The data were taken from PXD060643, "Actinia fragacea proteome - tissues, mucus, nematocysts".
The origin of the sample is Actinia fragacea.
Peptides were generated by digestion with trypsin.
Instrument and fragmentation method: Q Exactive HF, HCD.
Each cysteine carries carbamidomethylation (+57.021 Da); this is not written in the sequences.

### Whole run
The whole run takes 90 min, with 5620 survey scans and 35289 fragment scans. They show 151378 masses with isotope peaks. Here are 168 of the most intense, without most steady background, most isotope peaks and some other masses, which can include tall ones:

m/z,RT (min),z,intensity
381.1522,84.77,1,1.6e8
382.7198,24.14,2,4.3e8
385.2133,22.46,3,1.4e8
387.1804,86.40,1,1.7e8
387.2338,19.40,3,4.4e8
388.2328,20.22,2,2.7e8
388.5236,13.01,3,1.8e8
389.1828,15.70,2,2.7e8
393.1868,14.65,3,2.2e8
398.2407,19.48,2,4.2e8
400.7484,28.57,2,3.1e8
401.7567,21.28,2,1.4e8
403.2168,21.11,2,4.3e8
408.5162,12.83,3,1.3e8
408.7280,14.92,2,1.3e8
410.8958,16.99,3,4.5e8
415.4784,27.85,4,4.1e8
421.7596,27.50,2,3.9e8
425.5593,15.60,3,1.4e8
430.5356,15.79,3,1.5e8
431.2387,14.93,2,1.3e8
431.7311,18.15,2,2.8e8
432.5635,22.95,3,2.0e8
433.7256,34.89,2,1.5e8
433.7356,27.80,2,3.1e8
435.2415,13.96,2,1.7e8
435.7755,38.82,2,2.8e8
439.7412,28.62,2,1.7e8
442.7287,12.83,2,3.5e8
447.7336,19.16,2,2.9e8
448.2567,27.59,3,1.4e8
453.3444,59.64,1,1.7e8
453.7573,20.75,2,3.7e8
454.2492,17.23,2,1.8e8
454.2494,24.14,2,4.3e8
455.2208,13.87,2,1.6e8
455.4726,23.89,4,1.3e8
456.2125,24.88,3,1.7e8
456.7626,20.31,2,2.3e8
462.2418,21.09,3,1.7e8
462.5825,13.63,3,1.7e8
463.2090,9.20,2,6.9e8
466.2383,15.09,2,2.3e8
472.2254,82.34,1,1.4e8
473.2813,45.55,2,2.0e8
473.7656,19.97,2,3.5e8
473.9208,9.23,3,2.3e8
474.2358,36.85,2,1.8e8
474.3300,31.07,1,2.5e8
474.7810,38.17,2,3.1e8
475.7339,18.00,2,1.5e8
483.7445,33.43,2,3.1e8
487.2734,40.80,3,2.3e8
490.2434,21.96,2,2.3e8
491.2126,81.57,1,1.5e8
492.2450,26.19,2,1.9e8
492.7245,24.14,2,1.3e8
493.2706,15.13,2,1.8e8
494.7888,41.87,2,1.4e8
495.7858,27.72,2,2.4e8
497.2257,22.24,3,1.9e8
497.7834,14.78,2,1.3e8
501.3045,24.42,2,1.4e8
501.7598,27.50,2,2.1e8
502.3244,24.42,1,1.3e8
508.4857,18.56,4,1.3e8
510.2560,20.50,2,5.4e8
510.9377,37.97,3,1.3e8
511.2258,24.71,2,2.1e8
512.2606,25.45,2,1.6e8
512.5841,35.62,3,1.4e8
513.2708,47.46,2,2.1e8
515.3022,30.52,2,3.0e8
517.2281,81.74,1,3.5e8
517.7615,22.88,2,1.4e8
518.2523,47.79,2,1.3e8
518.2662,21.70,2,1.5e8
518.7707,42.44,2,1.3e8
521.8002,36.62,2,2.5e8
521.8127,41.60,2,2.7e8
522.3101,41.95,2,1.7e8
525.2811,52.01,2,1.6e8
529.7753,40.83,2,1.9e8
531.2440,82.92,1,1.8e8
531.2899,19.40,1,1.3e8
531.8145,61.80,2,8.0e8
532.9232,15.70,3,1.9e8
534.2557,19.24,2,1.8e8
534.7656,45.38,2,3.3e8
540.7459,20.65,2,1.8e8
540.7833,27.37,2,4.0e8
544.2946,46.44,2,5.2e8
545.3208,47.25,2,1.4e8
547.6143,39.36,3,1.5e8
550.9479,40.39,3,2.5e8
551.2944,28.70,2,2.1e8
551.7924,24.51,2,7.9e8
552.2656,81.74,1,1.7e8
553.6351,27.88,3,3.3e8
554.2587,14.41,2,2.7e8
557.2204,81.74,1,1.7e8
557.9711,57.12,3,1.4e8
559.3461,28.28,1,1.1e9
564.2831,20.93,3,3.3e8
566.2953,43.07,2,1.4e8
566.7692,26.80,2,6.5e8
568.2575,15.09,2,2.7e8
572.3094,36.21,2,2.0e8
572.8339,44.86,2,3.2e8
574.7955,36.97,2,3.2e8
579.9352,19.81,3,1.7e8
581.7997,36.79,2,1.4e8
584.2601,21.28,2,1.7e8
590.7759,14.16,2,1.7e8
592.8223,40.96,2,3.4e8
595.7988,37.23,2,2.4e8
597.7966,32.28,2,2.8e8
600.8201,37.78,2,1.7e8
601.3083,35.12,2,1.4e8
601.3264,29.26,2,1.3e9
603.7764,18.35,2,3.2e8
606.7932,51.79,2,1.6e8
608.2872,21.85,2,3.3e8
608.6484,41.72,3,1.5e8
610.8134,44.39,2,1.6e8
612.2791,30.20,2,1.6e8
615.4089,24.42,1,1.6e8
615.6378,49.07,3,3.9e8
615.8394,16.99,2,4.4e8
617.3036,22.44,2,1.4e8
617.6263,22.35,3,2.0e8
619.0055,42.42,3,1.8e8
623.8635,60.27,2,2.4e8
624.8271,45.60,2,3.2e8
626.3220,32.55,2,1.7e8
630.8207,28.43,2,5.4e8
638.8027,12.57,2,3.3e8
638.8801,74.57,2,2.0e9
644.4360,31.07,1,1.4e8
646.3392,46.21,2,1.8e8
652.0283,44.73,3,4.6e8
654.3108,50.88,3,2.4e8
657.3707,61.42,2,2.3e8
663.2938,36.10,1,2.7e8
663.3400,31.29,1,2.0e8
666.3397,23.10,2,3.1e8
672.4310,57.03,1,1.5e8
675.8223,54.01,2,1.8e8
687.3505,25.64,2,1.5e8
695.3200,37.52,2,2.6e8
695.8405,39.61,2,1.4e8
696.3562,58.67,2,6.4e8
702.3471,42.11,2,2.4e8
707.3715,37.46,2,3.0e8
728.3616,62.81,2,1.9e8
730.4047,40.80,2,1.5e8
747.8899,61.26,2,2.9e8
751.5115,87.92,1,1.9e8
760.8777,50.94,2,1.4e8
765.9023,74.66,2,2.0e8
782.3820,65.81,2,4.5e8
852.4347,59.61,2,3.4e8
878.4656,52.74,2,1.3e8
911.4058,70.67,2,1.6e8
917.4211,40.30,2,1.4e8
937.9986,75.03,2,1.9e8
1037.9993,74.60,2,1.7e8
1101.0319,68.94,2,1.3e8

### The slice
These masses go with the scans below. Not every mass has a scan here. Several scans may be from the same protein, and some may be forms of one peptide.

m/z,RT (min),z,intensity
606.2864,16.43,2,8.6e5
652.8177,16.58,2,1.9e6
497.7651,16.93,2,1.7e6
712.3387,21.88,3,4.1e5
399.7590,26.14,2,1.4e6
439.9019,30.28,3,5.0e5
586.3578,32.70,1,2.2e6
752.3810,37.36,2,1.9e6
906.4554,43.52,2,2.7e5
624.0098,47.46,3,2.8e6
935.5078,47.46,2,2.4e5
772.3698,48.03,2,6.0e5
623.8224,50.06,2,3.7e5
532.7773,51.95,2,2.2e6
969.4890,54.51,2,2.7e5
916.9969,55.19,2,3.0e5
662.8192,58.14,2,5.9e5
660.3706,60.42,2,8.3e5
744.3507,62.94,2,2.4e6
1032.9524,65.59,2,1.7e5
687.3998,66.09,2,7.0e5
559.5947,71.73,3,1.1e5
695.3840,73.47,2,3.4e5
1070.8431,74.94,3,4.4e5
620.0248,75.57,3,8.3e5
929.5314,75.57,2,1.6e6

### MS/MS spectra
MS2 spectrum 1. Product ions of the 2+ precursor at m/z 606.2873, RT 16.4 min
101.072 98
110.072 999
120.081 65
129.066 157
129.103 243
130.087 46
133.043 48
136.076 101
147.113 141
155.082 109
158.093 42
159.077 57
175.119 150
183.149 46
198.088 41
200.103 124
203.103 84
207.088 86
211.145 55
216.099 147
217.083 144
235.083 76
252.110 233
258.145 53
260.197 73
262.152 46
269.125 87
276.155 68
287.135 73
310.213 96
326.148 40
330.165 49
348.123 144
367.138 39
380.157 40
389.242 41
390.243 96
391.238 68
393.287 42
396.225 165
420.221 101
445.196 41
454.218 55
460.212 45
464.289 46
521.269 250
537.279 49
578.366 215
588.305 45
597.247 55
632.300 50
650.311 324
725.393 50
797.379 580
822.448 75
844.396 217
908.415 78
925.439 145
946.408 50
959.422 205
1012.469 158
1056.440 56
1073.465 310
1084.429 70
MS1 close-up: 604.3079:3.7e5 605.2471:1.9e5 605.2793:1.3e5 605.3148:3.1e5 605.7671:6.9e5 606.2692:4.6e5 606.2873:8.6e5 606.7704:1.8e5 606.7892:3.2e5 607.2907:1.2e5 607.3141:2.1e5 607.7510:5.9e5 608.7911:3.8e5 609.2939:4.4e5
ID: AGASQFETSASR (secure)
What each peak is:
101.07: a2
120.08: F immonium
129.07: b2
158.09: y1-NH3
175.12: y1
198.09: internal-GAS-H2O
200.10: b3
216.10: internal-GAS
262.15: y2
269.13: b4-H2O
287.14: b4
420.22: y4
454.22: y8-H2O 2+
521.27: y5
632.30: y6-H2O
650.31: y6
797.38: y7
908.42: y8-NH3
925.44: y8
1012.47: y9

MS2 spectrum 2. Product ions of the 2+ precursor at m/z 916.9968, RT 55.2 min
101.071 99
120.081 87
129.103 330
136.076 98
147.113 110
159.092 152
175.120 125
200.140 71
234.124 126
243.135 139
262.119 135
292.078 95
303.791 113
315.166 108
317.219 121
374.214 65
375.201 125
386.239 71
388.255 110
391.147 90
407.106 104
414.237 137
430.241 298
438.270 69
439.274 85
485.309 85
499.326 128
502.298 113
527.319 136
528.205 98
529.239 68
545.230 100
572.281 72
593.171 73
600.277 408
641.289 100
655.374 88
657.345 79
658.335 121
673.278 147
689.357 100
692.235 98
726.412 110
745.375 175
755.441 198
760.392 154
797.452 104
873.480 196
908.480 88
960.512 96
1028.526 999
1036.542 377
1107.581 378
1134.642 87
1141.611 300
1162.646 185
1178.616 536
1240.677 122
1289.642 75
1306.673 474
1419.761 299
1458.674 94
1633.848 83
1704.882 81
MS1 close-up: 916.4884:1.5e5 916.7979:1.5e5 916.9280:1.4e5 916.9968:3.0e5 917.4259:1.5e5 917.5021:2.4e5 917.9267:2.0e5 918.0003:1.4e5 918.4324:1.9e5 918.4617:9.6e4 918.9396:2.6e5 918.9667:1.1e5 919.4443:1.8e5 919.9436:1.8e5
ID: KADVLQAAYLASEVAQR (secure)
What each peak is:
101.07: Q immonium
136.08: Y immonium
175.12: y1
200.14: b2
315.17: b3
374.21: y3
386.24: a4
414.24: b4
499.33: a5
527.32: b5
655.37: b6
689.36: y6
726.41: b7
760.39: y7
797.45: b8
873.48: y8
908.48: parent-NH3 2+
960.51: b9
1036.54: y9
1107.58: y10
1178.62: y11
1289.64: y12-NH3
1306.67: y12
1419.76: y13
1633.85: y15
1704.88: y16

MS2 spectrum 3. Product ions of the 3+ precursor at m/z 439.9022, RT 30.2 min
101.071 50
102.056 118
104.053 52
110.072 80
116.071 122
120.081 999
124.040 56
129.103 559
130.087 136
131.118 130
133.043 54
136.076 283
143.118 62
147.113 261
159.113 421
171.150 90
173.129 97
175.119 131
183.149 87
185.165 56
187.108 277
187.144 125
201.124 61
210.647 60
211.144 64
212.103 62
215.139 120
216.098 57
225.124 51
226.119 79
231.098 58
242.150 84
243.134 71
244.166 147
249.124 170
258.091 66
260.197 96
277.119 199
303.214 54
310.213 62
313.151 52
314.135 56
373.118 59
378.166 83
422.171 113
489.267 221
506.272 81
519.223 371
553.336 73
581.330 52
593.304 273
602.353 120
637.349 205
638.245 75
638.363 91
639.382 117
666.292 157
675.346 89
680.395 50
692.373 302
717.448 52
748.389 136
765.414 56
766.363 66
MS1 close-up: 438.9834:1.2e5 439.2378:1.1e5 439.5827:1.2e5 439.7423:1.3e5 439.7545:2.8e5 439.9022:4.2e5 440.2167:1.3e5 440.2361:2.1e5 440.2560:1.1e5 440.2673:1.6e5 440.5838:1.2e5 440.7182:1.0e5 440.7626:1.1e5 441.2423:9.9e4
ID: VDKPIVFPCDK (secure)
What each peak is:
120.08: F immonium
129.10: y1-H2O
130.09: y1-NH3
133.04: C(cam) immonium
147.11: y1
187.11: a2
310.21: internal-PIV
373.12: internal-PCD
422.17: y3
519.22: y4
553.34: b5
666.29: y5

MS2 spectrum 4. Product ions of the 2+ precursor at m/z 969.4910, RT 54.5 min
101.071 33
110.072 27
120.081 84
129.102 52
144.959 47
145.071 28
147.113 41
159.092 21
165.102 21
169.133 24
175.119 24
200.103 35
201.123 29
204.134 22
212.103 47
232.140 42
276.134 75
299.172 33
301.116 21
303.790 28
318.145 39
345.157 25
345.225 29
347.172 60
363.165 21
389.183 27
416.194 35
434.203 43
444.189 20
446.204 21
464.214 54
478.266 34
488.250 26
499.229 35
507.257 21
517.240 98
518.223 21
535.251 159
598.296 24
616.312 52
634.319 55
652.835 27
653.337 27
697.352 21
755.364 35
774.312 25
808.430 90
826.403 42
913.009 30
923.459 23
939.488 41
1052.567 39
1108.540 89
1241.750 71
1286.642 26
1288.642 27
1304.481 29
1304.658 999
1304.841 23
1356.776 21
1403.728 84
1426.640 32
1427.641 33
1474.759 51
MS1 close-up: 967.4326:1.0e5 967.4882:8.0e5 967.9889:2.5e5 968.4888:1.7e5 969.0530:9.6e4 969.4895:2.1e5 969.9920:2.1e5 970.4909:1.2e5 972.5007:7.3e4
ID: TSFQAVPVGQDSYNVIGR (secure)
What each peak is:
101.07: Q immonium
120.08: F immonium
175.12: y1
200.10: internal-QA
232.14: y2
276.13: internal-FQ
299.17: internal-QAV
301.12: internal-GQD
318.15: b3-H2O
345.16: internal-SFQ-H2O
345.23: y3
347.17: internal-FQA
363.17: internal-SFQ
434.20: internal-SFQA
446.20: b4-H2O
464.21: b4
507.26: a5
517.24: b5-H2O
518.22: b5-NH3
535.25: b5
616.31: b6-H2O
634.32: b6
652.84: y12 2+
653.34: y12 2+ 13C
808.43: y7
923.46: y8
1108.54: y10
1286.64: y12-H2O
1304.66: y12
1403.73: y13
1474.76: y14

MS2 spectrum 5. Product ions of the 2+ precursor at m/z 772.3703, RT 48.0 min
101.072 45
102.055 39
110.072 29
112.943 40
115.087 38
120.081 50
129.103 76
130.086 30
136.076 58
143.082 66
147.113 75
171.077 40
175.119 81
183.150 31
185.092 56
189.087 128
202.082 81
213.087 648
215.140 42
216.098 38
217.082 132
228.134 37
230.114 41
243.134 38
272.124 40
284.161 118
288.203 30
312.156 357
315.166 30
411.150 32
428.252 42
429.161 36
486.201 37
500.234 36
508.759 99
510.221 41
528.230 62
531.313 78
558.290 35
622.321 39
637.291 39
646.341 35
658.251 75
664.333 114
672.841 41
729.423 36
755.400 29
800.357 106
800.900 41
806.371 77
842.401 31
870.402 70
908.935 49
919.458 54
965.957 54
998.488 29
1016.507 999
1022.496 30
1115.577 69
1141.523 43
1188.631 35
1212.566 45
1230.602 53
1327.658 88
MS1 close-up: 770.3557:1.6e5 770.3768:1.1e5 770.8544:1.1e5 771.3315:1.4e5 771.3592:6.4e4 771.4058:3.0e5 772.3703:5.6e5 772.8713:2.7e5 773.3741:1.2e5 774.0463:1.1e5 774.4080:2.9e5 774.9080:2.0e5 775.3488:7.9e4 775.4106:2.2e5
ID: SEPDVPLCDGDLVK (secure)
What each peak is:
102.06: E immonium
129.10: y1-H2O
130.09: y1-NH3
147.11: y1
185.09: internal-PD-CO
189.09: a2
213.09: internal-PD
217.08: b2
312.16: internal-PDV
411.15: b4-H2O
429.16: b4
486.20: internal-PLCD
500.23: a5
508.76: y9 2+
510.22: b5-H2O
528.23: b5
531.31: y5
558.29: y10 2+
646.34: y6
658.25: internal-PLCDGD
664.33: y12 2+
806.37: y7
919.46: y8
1016.51: y9
1115.58: y10
1230.60: y11
1327.66: y12

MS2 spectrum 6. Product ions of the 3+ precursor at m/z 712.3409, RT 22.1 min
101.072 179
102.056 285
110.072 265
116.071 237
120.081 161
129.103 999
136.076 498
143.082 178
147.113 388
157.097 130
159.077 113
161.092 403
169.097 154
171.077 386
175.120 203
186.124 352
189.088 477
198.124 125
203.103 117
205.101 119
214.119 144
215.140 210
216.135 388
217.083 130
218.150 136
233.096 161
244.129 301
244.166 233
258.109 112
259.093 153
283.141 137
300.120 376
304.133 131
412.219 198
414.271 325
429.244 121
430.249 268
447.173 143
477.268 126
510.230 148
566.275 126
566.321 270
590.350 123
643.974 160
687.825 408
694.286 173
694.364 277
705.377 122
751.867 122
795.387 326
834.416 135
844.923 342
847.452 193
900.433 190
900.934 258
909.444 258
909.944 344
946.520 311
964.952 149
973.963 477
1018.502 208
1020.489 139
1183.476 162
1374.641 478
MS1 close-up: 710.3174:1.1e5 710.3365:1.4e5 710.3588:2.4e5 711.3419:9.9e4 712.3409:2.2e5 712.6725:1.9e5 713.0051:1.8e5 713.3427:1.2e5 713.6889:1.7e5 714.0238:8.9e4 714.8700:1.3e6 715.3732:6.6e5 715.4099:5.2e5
ID: STEEVSKPEQDAEDISKDK (secure)
What each peak is:
101.07: Q immonium
102.06: E immonium
129.10: y1-H2O
147.11: y1
161.09: a2
171.08: b2-H2O
189.09: b2
244.13: y2-H2O
300.12: b3-H2O
447.17: b4
477.27: y4
590.35: y5
687.83: y12 2+
705.38: y6
751.87: y13 2+
795.39: y14 2+
834.42: y7
844.92: y15 2+
900.43: y16-H2O 2+
900.93: y16-NH3 2+
909.44: y16 2+
909.94: y16 2+ 13C
964.95: y17-H2O 2+
973.96: y17 2+
1020.49: y9
1374.64: y12

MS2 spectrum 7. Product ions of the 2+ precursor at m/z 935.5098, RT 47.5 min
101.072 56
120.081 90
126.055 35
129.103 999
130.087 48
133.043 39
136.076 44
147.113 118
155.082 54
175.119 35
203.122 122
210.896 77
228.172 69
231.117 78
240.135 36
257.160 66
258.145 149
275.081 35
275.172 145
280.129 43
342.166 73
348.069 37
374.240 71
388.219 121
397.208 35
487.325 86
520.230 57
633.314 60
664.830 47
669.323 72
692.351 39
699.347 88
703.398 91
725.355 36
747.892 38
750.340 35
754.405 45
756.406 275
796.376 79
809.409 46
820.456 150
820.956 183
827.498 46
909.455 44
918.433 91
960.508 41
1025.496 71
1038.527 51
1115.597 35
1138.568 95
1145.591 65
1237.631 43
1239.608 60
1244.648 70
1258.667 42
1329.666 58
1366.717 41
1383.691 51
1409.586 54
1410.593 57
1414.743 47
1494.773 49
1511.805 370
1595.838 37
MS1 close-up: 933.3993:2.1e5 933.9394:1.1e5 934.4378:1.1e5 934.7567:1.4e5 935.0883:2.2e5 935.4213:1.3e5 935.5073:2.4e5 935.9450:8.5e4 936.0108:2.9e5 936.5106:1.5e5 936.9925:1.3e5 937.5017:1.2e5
ID: MVKPGIENNAITDLVQK (secure)
What each peak is:
101.07: Q immonium
129.10: y1-H2O
130.09: y1-NH3
147.11: y1
203.12: a2
231.12: b2
257.16: y2-H2O
258.15: y2-NH3
275.17: y2
374.24: y3
397.21: internal-PGIE
487.33: y4
692.35: b13 2+
703.40: y6
747.89: y14-NH3 2+
756.41: y14 2+
820.46: y15 2+
820.96: y15 2+ 13C
1115.60: y10
1244.65: y11
1383.69: b13
1414.74: y13
1494.77: y14-NH3
1511.81: y14
1595.84: b15

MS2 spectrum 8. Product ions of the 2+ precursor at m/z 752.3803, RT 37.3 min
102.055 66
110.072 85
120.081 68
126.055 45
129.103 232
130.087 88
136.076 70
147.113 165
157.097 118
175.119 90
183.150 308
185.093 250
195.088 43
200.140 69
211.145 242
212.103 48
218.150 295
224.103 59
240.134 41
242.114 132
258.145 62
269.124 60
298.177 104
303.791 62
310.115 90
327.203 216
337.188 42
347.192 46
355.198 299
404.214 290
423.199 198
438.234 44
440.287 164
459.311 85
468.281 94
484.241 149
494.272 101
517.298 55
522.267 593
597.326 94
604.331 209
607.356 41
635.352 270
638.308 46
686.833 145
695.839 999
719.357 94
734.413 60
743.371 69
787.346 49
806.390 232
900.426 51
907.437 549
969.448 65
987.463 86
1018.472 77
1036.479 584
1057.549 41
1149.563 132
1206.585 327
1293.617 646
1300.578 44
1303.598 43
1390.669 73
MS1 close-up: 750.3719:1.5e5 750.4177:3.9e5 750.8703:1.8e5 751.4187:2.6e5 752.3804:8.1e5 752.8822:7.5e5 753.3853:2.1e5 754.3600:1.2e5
ID: LPSGLETSDSIGEAK (secure)
What each peak is:
102.06: E immonium
129.10: y1-H2O
130.09: y1-NH3
147.11: y1
157.10: internal-PS-CO
183.15: a2
185.09: internal-PS
200.14: y2-H2O
211.15: b2
218.15: y2
224.10: internal-PSG-H2O
240.13: internal-SGL-H2O
242.11: internal-PSG
258.15: internal-SGL
298.18: b3
327.20: a4
337.19: b4-H2O
347.19: y3
355.20: b4
404.21: y4
440.29: a5
468.28: b5
484.24: internal-PSGLE
517.30: y5
597.33: b6
604.33: y6
638.31: y13-H2O 2+
686.83: y14-H2O 2+
695.84: y14 2+
719.36: y7
743.37: parent-H2O 2+
806.39: y8
900.43: b9
907.44: y9
969.45: b10-H2O
987.46: b10
1018.47: y10-H2O
1036.48: y10
1149.56: y11
1206.59: y12
1293.62: y13
1390.67: y14

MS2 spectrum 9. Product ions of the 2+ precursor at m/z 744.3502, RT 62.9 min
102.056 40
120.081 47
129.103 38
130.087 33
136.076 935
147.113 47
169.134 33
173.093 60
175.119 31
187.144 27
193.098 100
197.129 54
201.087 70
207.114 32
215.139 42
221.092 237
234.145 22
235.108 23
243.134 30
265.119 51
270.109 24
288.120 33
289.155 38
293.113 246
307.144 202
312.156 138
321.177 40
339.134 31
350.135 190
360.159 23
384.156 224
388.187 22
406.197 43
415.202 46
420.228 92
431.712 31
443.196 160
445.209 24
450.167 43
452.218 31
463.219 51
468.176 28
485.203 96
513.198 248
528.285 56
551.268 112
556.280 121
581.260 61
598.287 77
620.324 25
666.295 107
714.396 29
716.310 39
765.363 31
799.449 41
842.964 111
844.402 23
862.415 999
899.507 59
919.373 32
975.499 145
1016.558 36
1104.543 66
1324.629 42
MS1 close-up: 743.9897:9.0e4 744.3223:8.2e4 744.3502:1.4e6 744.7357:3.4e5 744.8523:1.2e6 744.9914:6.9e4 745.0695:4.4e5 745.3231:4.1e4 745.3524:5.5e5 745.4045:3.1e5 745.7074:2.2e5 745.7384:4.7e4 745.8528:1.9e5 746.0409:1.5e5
ID: YGYEIPVDMLCK (secure)
What each peak is:
102.06: E immonium
129.10: y1-H2O
130.09: y1-NH3
136.08: Y immonium
147.11: y1
169.13: internal-PV-CO
193.10: a2
197.13: internal-PV
215.14: internal-EI-CO
221.09: b2
243.13: internal-EI
265.12: internal-YE-CO
293.11: internal-YE
307.14: y2
312.16: internal-PVD
350.14: internal-GYE
360.16: internal-DML
384.16: b3
388.19: internal-YEI-H2O
406.20: internal-YEI
420.23: y3
431.71: y7 2+
443.20: internal-PVDM
463.22: internal-GYEI
485.20: a4
513.20: b4
551.27: y4
556.28: internal-PVDML
666.30: y5
716.31: internal-PVDMLC
765.36: y6
844.40: y7-H2O
862.42: y7
975.50: y8
1104.54: y9
1324.63: y11

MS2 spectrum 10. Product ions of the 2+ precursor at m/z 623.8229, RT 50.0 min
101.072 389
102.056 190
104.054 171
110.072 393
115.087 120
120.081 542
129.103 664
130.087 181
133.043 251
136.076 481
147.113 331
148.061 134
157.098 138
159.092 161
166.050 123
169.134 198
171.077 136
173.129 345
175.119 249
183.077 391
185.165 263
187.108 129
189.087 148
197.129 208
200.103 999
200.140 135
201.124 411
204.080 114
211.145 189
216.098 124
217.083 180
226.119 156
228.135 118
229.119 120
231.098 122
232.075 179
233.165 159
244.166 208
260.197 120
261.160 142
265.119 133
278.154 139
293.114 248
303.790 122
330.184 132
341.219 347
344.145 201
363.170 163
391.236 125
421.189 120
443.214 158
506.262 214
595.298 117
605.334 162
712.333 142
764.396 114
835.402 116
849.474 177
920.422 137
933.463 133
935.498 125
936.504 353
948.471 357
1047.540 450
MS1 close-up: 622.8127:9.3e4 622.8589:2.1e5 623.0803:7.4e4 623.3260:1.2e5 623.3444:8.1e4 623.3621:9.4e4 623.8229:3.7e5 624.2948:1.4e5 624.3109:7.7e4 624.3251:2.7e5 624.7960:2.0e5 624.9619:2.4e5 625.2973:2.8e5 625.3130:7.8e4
ID: AQVDEVVDIMK (secure)
What each peak is:
101.07: Q immonium
102.06: E immonium
104.05: M immonium
129.10: y1-H2O
130.09: y1-NH3
147.11: y1
183.08: b2-NH3
200.10: b2
278.15: y2
344.15: internal-VDE
391.24: y3
443.21: internal-VDEV
506.26: y4
605.33: y5
948.47: y8
1047.54: y9

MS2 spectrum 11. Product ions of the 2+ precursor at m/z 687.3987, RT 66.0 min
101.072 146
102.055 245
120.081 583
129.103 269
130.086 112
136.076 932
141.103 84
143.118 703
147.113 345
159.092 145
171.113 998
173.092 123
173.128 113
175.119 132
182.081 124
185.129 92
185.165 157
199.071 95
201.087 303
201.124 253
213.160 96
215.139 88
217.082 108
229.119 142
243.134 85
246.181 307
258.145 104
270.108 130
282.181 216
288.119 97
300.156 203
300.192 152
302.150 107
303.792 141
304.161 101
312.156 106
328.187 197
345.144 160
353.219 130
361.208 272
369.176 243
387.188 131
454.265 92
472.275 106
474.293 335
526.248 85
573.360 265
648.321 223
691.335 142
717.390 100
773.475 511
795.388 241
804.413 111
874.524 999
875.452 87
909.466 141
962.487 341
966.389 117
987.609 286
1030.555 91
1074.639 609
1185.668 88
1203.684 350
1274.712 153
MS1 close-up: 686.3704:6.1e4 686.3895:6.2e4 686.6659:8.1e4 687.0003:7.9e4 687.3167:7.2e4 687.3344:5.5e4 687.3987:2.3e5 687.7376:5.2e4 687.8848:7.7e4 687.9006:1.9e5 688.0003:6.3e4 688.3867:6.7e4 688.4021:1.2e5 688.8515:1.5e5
ID: VAESLTSLVLDVK (secure)
What each peak is:
102.06: E immonium
129.10: y1-H2O
130.09: y1-NH3
143.12: a2
147.11: y1
171.11: b2
173.09: internal-AE-CO
173.13: internal-SL-CO
185.17: internal-LV-CO
199.07: internal-ES-H2O
201.09: internal-AE
201.12: internal-SL
213.16: internal-LV
215.14: internal-LT
217.08: internal-ES
229.12: internal-LD
246.18: y2
270.11: internal-AES-H2O
282.18: internal-SLV-H2O
288.12: internal-AES
300.16: b3
300.19: internal-SLV
328.19: internal-VLD
361.21: y3
369.18: b4-H2O
387.19: b4
474.29: y4
573.36: y5
773.48: y7
874.52: y8
987.61: y9
1074.64: y10
1185.67: y11-H2O
1203.68: y11
1274.71: y12

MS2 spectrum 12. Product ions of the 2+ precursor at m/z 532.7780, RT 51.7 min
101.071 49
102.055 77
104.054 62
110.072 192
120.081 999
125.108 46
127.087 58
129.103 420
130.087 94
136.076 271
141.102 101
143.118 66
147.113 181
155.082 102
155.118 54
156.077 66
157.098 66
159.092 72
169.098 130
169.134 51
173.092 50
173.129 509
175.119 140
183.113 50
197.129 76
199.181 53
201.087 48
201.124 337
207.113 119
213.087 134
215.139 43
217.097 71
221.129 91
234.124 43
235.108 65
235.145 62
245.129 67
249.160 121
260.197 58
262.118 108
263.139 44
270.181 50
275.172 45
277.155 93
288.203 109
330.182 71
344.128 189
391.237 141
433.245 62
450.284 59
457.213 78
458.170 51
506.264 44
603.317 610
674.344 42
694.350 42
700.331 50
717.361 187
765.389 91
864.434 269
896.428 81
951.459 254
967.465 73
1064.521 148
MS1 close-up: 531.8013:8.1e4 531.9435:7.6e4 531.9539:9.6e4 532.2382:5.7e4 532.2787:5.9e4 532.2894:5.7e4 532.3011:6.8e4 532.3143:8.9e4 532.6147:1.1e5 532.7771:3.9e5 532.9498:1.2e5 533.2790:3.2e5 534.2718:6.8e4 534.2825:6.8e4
ID: LSFNPDMLK (secure)
What each peak is:
104.05: M immonium
120.08: F immonium
129.10: y1-H2O
130.09: y1-NH3
147.11: y1
173.13: a2
183.11: b2-H2O
201.12: b2
207.11: internal-SF-CO
213.09: internal-PD
217.10: internal-SF-H2O
234.12: internal-FN-CO
235.11: internal-SF
260.20: y2
262.12: internal-FN
330.18: b3-H2O
344.13: internal-PDM
391.24: y3
457.21: internal-PDML
458.17: internal-NPDM
506.26: y4
603.32: y5
700.33: y6-NH3
717.36: y6
864.43: y7
951.46: y8

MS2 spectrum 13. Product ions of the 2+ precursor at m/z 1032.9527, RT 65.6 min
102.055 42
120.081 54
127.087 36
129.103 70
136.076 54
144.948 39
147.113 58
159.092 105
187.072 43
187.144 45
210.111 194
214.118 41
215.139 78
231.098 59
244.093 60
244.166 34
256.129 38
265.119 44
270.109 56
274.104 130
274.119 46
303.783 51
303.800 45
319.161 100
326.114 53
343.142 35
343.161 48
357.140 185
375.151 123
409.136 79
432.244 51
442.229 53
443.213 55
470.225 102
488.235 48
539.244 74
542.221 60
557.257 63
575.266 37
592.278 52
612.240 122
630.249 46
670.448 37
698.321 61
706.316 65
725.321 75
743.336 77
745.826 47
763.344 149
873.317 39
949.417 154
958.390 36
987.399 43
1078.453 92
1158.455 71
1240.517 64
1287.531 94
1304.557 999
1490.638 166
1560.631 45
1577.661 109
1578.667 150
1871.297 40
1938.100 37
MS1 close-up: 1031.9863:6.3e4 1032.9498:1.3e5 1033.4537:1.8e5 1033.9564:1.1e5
ID: SGETLSWPEEWGNCIGDK (secure)
What each peak is:
102.06: E immonium
129.10: y1-H2O
147.11: y1
159.09: W immonium
187.07: internal-GE
187.14: internal-TL-CO
215.14: internal-TL
231.10: internal-ET
274.10: b3
274.12: internal-SW
319.16: y3
357.14: b4-H2O
375.15: b4
432.24: y4
470.23: b5-H2O
488.24: b5
542.22: internal-WPEE
557.26: b6-H2O
575.27: b6
592.28: y5
706.32: y6
743.34: b7-H2O
745.83: y12 2+
763.34: y7
949.42: y8
1078.45: y9
1287.53: y11-NH3
1304.56: y11
1490.64: y12
1560.63: y13-NH3
1577.66: y13
1578.67: y13 13C

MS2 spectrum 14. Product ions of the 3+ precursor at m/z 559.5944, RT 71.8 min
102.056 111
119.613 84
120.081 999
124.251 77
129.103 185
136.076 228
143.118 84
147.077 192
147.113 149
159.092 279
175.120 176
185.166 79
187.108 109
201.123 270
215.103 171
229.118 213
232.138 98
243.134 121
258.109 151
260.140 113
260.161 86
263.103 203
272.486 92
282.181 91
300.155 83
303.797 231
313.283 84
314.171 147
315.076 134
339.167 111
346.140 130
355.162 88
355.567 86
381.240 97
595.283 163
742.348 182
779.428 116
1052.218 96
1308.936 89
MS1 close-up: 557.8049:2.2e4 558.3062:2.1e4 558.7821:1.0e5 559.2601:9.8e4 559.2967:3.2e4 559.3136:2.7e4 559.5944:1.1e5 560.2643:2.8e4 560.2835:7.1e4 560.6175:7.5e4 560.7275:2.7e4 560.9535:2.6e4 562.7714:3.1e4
ID: no peptide assigned

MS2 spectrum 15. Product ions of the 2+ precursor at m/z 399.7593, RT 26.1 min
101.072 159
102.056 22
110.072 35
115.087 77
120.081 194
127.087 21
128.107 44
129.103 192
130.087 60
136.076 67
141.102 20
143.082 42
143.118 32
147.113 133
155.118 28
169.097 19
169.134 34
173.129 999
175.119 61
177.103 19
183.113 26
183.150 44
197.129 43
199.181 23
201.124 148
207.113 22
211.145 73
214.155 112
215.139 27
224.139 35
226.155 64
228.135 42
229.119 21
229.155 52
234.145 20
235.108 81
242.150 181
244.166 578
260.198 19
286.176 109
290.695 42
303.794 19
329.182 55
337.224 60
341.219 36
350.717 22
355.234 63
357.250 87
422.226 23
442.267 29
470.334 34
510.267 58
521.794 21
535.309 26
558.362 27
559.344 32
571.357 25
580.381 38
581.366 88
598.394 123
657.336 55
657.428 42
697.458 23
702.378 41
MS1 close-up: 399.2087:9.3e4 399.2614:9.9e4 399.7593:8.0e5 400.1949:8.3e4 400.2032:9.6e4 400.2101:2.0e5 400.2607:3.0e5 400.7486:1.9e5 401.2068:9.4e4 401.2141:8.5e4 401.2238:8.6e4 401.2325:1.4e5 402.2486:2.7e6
ID: TVQIIPK (secure)
What each peak is:
101.07: Q immonium
129.10: y1-H2O
130.09: y1-NH3
147.11: y1
173.13: a2
183.11: b2-H2O
183.15: internal-IP-CO
201.12: b2
211.15: internal-IP
214.16: internal-QI-CO
226.16: y2-H2O
228.14: internal-VQ
242.15: internal-QI
244.17: y2
329.18: b3
341.22: internal-VQI
355.23: internal-QII
357.25: y3
442.27: b4
470.33: y4
581.37: y5-NH3
598.39: y5
697.46: y6

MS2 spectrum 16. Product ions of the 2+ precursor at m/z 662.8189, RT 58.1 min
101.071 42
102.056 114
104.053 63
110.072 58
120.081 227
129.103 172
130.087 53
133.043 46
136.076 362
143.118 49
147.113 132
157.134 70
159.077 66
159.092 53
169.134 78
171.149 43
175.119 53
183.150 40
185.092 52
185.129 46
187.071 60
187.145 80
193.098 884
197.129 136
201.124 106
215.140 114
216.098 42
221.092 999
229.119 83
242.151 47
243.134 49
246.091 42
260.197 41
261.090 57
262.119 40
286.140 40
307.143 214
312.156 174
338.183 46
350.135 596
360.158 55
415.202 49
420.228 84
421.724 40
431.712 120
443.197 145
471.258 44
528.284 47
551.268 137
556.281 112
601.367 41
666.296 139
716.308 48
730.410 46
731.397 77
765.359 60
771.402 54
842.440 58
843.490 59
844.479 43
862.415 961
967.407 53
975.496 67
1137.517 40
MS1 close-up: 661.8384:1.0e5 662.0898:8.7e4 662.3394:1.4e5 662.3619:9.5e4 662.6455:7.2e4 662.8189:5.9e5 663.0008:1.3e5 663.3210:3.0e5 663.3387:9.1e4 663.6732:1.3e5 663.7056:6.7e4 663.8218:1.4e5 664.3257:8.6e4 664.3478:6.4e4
Relative to scan 9, the neutral mass is about 163.06 Da lighter. The peaks in common include scan 9's y2, y3, y4, y5, y6, y7, y7 2+ and y8. Shifted by that mass: that scan's b3 to 221.09 (b2 here), b4 to 350.14 (b3 here).
ID: GYEIPVDMLCK (secure)
What each peak is:
102.06: E immonium
104.05: M immonium
129.10: y1-H2O
130.09: y1-NH3
133.04: C(cam) immonium
136.08: Y immonium
147.11: y1
169.13: internal-PV-CO
193.10: a2
197.13: internal-PV
215.14: internal-EI-CO
221.09: b2
243.13: internal-EI
307.14: y2
312.16: internal-PVD
350.14: b3
360.16: internal-DML
420.23: y3
431.71: y7 2+
443.20: internal-PVDM
551.27: y4
556.28: internal-PVDML
666.30: y5
716.31: internal-PVDMLC
765.36: y6
862.42: y7
975.50: y8

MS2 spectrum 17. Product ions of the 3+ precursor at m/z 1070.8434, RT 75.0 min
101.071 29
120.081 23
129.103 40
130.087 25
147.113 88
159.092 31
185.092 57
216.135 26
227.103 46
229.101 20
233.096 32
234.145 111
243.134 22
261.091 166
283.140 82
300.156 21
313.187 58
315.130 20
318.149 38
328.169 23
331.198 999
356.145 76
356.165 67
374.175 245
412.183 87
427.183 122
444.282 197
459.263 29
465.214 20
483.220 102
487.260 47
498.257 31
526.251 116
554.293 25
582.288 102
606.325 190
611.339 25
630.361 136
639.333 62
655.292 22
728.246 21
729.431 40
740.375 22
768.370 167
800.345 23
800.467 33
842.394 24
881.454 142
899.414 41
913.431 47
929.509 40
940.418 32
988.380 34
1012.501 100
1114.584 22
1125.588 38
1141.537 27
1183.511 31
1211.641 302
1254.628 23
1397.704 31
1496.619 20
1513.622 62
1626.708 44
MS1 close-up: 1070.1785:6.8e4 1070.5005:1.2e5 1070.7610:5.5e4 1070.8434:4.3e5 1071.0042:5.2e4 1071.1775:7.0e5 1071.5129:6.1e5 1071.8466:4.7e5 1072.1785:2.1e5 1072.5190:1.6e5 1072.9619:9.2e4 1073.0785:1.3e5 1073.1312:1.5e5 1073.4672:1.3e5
ID: unassigned

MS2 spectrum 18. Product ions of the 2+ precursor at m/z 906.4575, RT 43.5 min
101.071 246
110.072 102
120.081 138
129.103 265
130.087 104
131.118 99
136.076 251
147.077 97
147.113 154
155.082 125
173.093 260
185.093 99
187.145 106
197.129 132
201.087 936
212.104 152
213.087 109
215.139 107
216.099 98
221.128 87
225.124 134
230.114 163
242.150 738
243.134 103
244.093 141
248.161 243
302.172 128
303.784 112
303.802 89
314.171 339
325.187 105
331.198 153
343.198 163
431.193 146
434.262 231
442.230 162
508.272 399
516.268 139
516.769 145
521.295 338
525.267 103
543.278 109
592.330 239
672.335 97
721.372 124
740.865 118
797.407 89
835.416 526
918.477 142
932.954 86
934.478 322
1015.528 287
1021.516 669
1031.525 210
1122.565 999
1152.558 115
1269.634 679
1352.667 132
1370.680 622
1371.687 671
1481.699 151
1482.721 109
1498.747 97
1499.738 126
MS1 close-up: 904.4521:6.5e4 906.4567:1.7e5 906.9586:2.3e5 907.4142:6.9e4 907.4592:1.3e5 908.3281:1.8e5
ID: AELQTFTSVNEASSVTK (secure)
What each peak is:
101.07: Q immonium
120.08: F immonium
129.10: y1-H2O
130.09: y1-NH3
147.11: y1
173.09: a2
201.09: b2
212.10: internal-QT-H2O
215.14: internal-EL-CO
216.10: internal-NE-CO
225.12: internal-EL-H2O
230.11: internal-QT
242.15: internal-LQ
243.13: internal-EL
244.09: internal-NE
248.16: y2
314.17: b3
325.19: internal-LQT-H2O
343.20: internal-LQT
434.26: y4
442.23: b4
521.30: y5
525.27: b5-H2O
543.28: b5
592.33: y6
672.34: b6-H2O
721.37: y7
740.87: y14-H2O 2+
797.41: y15-H2O 2+
835.42: y8
934.48: y9
1021.52: y10
1122.57: y11
1269.63: y12
1352.67: y13-H2O
1370.68: y13
1371.69: y13 13C
1498.75: y14
1499.74: y14 13C

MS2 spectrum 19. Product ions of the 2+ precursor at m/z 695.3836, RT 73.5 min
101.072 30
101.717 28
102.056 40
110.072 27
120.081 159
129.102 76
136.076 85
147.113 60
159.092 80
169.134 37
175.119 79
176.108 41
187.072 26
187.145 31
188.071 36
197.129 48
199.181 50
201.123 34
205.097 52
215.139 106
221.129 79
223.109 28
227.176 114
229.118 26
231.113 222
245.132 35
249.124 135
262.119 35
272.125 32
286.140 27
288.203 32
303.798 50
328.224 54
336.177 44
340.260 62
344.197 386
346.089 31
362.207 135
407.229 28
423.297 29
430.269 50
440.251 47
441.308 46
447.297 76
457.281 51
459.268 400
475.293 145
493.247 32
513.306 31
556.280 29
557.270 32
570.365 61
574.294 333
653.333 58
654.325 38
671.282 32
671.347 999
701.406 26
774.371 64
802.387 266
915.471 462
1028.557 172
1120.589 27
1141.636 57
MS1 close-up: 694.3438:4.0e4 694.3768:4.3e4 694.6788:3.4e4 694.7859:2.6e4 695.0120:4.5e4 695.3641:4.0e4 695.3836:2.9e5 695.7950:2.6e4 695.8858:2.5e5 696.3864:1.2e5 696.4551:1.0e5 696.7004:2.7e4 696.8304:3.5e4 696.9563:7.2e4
ID: FTLLLMPN[Deamidated]GNIR (secure)
What each peak is:
120.08: F immonium
175.12: y1
187.15: internal-TL-CO
197.13: internal-TL-H2O
199.18: internal-LL-CO
215.14: internal-TL
221.13: a2
227.18: internal-LL
231.11: b2-H2O
245.13: internal-LM
249.12: b2
288.20: y2
328.22: internal-TLL
336.18: y6 2+
340.26: internal-LLL
344.20: b3-H2O
362.21: b3
441.31: internal-TLLL
447.30: a4
457.28: b4-H2O
459.27: y4
475.29: b4
557.27: y5-NH3
570.37: b5-H2O
574.29: y5
654.33: y6-NH3
671.35: y6
701.41: b6-H2O
802.39: y7
915.47: y8
1028.56: y9
1141.64: y10

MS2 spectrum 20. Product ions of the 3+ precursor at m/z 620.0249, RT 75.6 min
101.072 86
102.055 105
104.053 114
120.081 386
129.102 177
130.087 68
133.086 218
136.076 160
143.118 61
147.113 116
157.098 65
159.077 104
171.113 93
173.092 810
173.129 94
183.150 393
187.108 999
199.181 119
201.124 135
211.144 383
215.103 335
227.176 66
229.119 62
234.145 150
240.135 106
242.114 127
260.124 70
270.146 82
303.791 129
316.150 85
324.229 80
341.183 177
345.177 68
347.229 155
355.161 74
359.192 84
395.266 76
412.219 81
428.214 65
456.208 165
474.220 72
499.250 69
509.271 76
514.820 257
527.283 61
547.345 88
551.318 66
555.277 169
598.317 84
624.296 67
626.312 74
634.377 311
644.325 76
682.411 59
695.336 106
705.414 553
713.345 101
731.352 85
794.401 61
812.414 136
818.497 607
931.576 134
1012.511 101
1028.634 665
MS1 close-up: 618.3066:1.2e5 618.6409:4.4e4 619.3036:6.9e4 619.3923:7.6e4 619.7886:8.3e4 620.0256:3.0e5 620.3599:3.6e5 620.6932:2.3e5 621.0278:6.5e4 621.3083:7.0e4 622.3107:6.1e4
ID: DVTGTVASVPLIASSIISK (secure)
What each peak is:
129.10: y1-H2O
130.09: y1-NH3
143.12: internal-VA-CO
147.11: y1
159.08: internal-TG
171.11: internal-VA
173.13: internal-VT-CO
183.15: internal-PL-CO
187.11: a2
199.18: internal-LI-CO
201.12: internal-VT
211.14: internal-PL
215.10: b2
227.18: internal-LI
234.15: y2
242.11: internal-TGT-H2O
260.12: internal-TGT
316.15: b3
324.23: internal-PLI
347.23: y3
355.16: b4-H2O
359.19: internal-VTGT
395.27: internal-PLIA
456.21: b5-H2O
474.22: b5
514.82: y10 2+
547.35: y5
555.28: b6-H2O
626.31: b7-H2O
634.38: y6
644.33: b7
705.41: y7
713.35: b8-H2O
731.35: b8
812.41: b9-H2O
818.50: y8
931.58: y9
1028.63: y10

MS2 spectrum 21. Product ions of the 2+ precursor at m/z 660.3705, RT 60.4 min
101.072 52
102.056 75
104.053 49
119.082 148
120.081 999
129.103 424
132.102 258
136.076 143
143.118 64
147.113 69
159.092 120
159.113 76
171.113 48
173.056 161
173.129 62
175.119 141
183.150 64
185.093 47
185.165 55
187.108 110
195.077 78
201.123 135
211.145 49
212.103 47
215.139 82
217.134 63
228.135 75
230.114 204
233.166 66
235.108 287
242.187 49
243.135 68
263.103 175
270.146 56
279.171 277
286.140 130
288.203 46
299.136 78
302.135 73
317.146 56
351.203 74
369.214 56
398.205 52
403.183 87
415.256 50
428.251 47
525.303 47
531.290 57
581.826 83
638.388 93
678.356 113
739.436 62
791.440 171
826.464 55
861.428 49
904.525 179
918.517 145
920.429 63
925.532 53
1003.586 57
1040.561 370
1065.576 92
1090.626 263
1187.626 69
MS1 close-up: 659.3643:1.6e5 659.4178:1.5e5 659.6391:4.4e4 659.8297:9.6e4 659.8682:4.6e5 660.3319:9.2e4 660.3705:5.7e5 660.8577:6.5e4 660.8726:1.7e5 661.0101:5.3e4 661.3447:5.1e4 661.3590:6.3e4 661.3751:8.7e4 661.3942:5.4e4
ID: TQSVILFLQDR (secure)
What each peak is:
101.07: Q immonium
120.08: F immonium
175.12: y1
212.10: b2-H2O
230.11: b2
299.14: b3-H2O
317.15: b3
398.21: b4-H2O
428.25: internal-QSVI
531.29: y4
678.36: y5
791.44: y6
904.53: y7
1003.59: y8
1090.63: y9

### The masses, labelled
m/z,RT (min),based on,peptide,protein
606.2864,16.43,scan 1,AGASQFETSASR,Vesicle-associated membrane protein 3-like (A0A6P8ITE9)
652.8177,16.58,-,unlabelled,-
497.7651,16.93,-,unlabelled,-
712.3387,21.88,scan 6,STEEVSKPEQDAEDISKDK,STE20-like serine/threonine-protein kinase isoform X1 (A0A6P8IVR7)
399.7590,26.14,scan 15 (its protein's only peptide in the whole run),TVQIIPK,Uncharacterized protein LOC116288338 (A0A6P8H3M4) (rests on one peptide)
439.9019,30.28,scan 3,VDKPIVFPCDK,V-type proton ATPase subunit S1-like (A0A6P8IRV3)
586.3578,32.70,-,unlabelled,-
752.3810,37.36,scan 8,LPSGLETSDSIGEAK,Uncharacterized protein LOC116306573 (A0A6P8J3B7)
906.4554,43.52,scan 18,AELQTFTSVNEASSVTK,Uncharacterized protein LOC116306573 (A0A6P8J3B7)
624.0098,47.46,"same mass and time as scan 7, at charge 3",MVKPGIENNAITDLVQK,Proliferation-associated protein 2G4-like (A0A6P8HDR9)
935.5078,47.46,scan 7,MVKPGIENNAITDLVQK,Proliferation-associated protein 2G4-like (A0A6P8HDR9)
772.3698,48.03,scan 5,SEPDVPLCDGDLVK,Proliferation-associated protein 2G4-like (A0A6P8HDR9)
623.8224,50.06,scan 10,AQVDEVVDIMK,Vesicle-associated membrane protein 3-like (A0A6P8ITE9)
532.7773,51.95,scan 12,LSFNPDMLK,Gamma-aminobutyric acid receptor subunit beta (A0A6P8IJV7)
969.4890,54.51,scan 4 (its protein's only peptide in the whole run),TSFQAVPVGQDSYNVIGR,Uncharacterized protein LOC116286319 (A0A6P8H891) (rests on one peptide)
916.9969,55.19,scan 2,KADVLQAAYLASEVAQR,Proliferation-associated protein 2G4-like (A0A6P8HDR9)
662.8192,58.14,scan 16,GYEIPVDMLCK,Proteasome subunit alpha type (A0A6P8HSN0)
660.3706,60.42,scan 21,TQSVILFLQDR,V-type proton ATPase subunit S1-like (A0A6P8IRV3)
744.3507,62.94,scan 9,YGYEIPVDMLCK,Proteasome subunit alpha type (A0A6P8HSN0)
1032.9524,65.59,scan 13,SGETLSWPEEWGNCIGDK,Thymidine phosphorylase (A0A6P8HJD7)
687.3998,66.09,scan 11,VAESLTSLVLDVK,Thymidine phosphorylase (A0A6P8HJD7)
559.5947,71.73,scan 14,unlabelled,-
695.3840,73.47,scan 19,FTLLLMPN[Deamidated]GNIR,Proliferation-associated protein 2G4-like (A0A6P8HDR9)
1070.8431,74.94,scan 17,unlabelled,-
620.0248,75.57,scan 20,DVTGTVASVPLIASSIISK,Thymidine phosphorylase (A0A6P8HJD7)
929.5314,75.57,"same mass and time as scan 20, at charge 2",DVTGTVASVPLIASSIISK,Thymidine phosphorylase (A0A6P8HJD7)

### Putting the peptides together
- Scans 1 and 10: 2 peptides of Vesicle-associated membrane protein 3-like (LOC116304659, A0A6P8ITE9, Actinia tenebrosa). These scans cover residues 11-21 and 46-57 of its 107 residues.
- Scans 2, 5, 7 and 19: 4 peptides of Proliferation-associated protein 2G4-like (LOC116288113, A0A6P8HDR9, Actinia tenebrosa). These scans cover residues 135-148, 180-213 and 361-372 of its 430 residues.
- Scans 3 and 21: 2 peptides of V-type proton ATPase subunit S1-like (LOC116304306, A0A6P8IRV3, Actinia tenebrosa). These scans cover residues 73-83 and 356-366 of its 465 residues.
- Scans 8 and 18: 2 peptides of Uncharacterized protein LOC116306573 (LOC116306573, A0A6P8J3B7, Actinia tenebrosa). These scans cover residues 358-374 and 392-406 of its 456 residues.
- Scans 9 and 16: 2 peptides of Proteasome subunit alpha type (LOC116294897, A0A6P8HSN0, Actinia tenebrosa). These scans cover residues 105-116 of its 246 residues.
- Scans 11, 13 and 20: 3 peptides of Thymidine phosphorylase (LOC116289908, A0A6P8HJD7, Actinia tenebrosa). These scans cover residues 68-85, 173-191 and 193-205 of its 453 residues.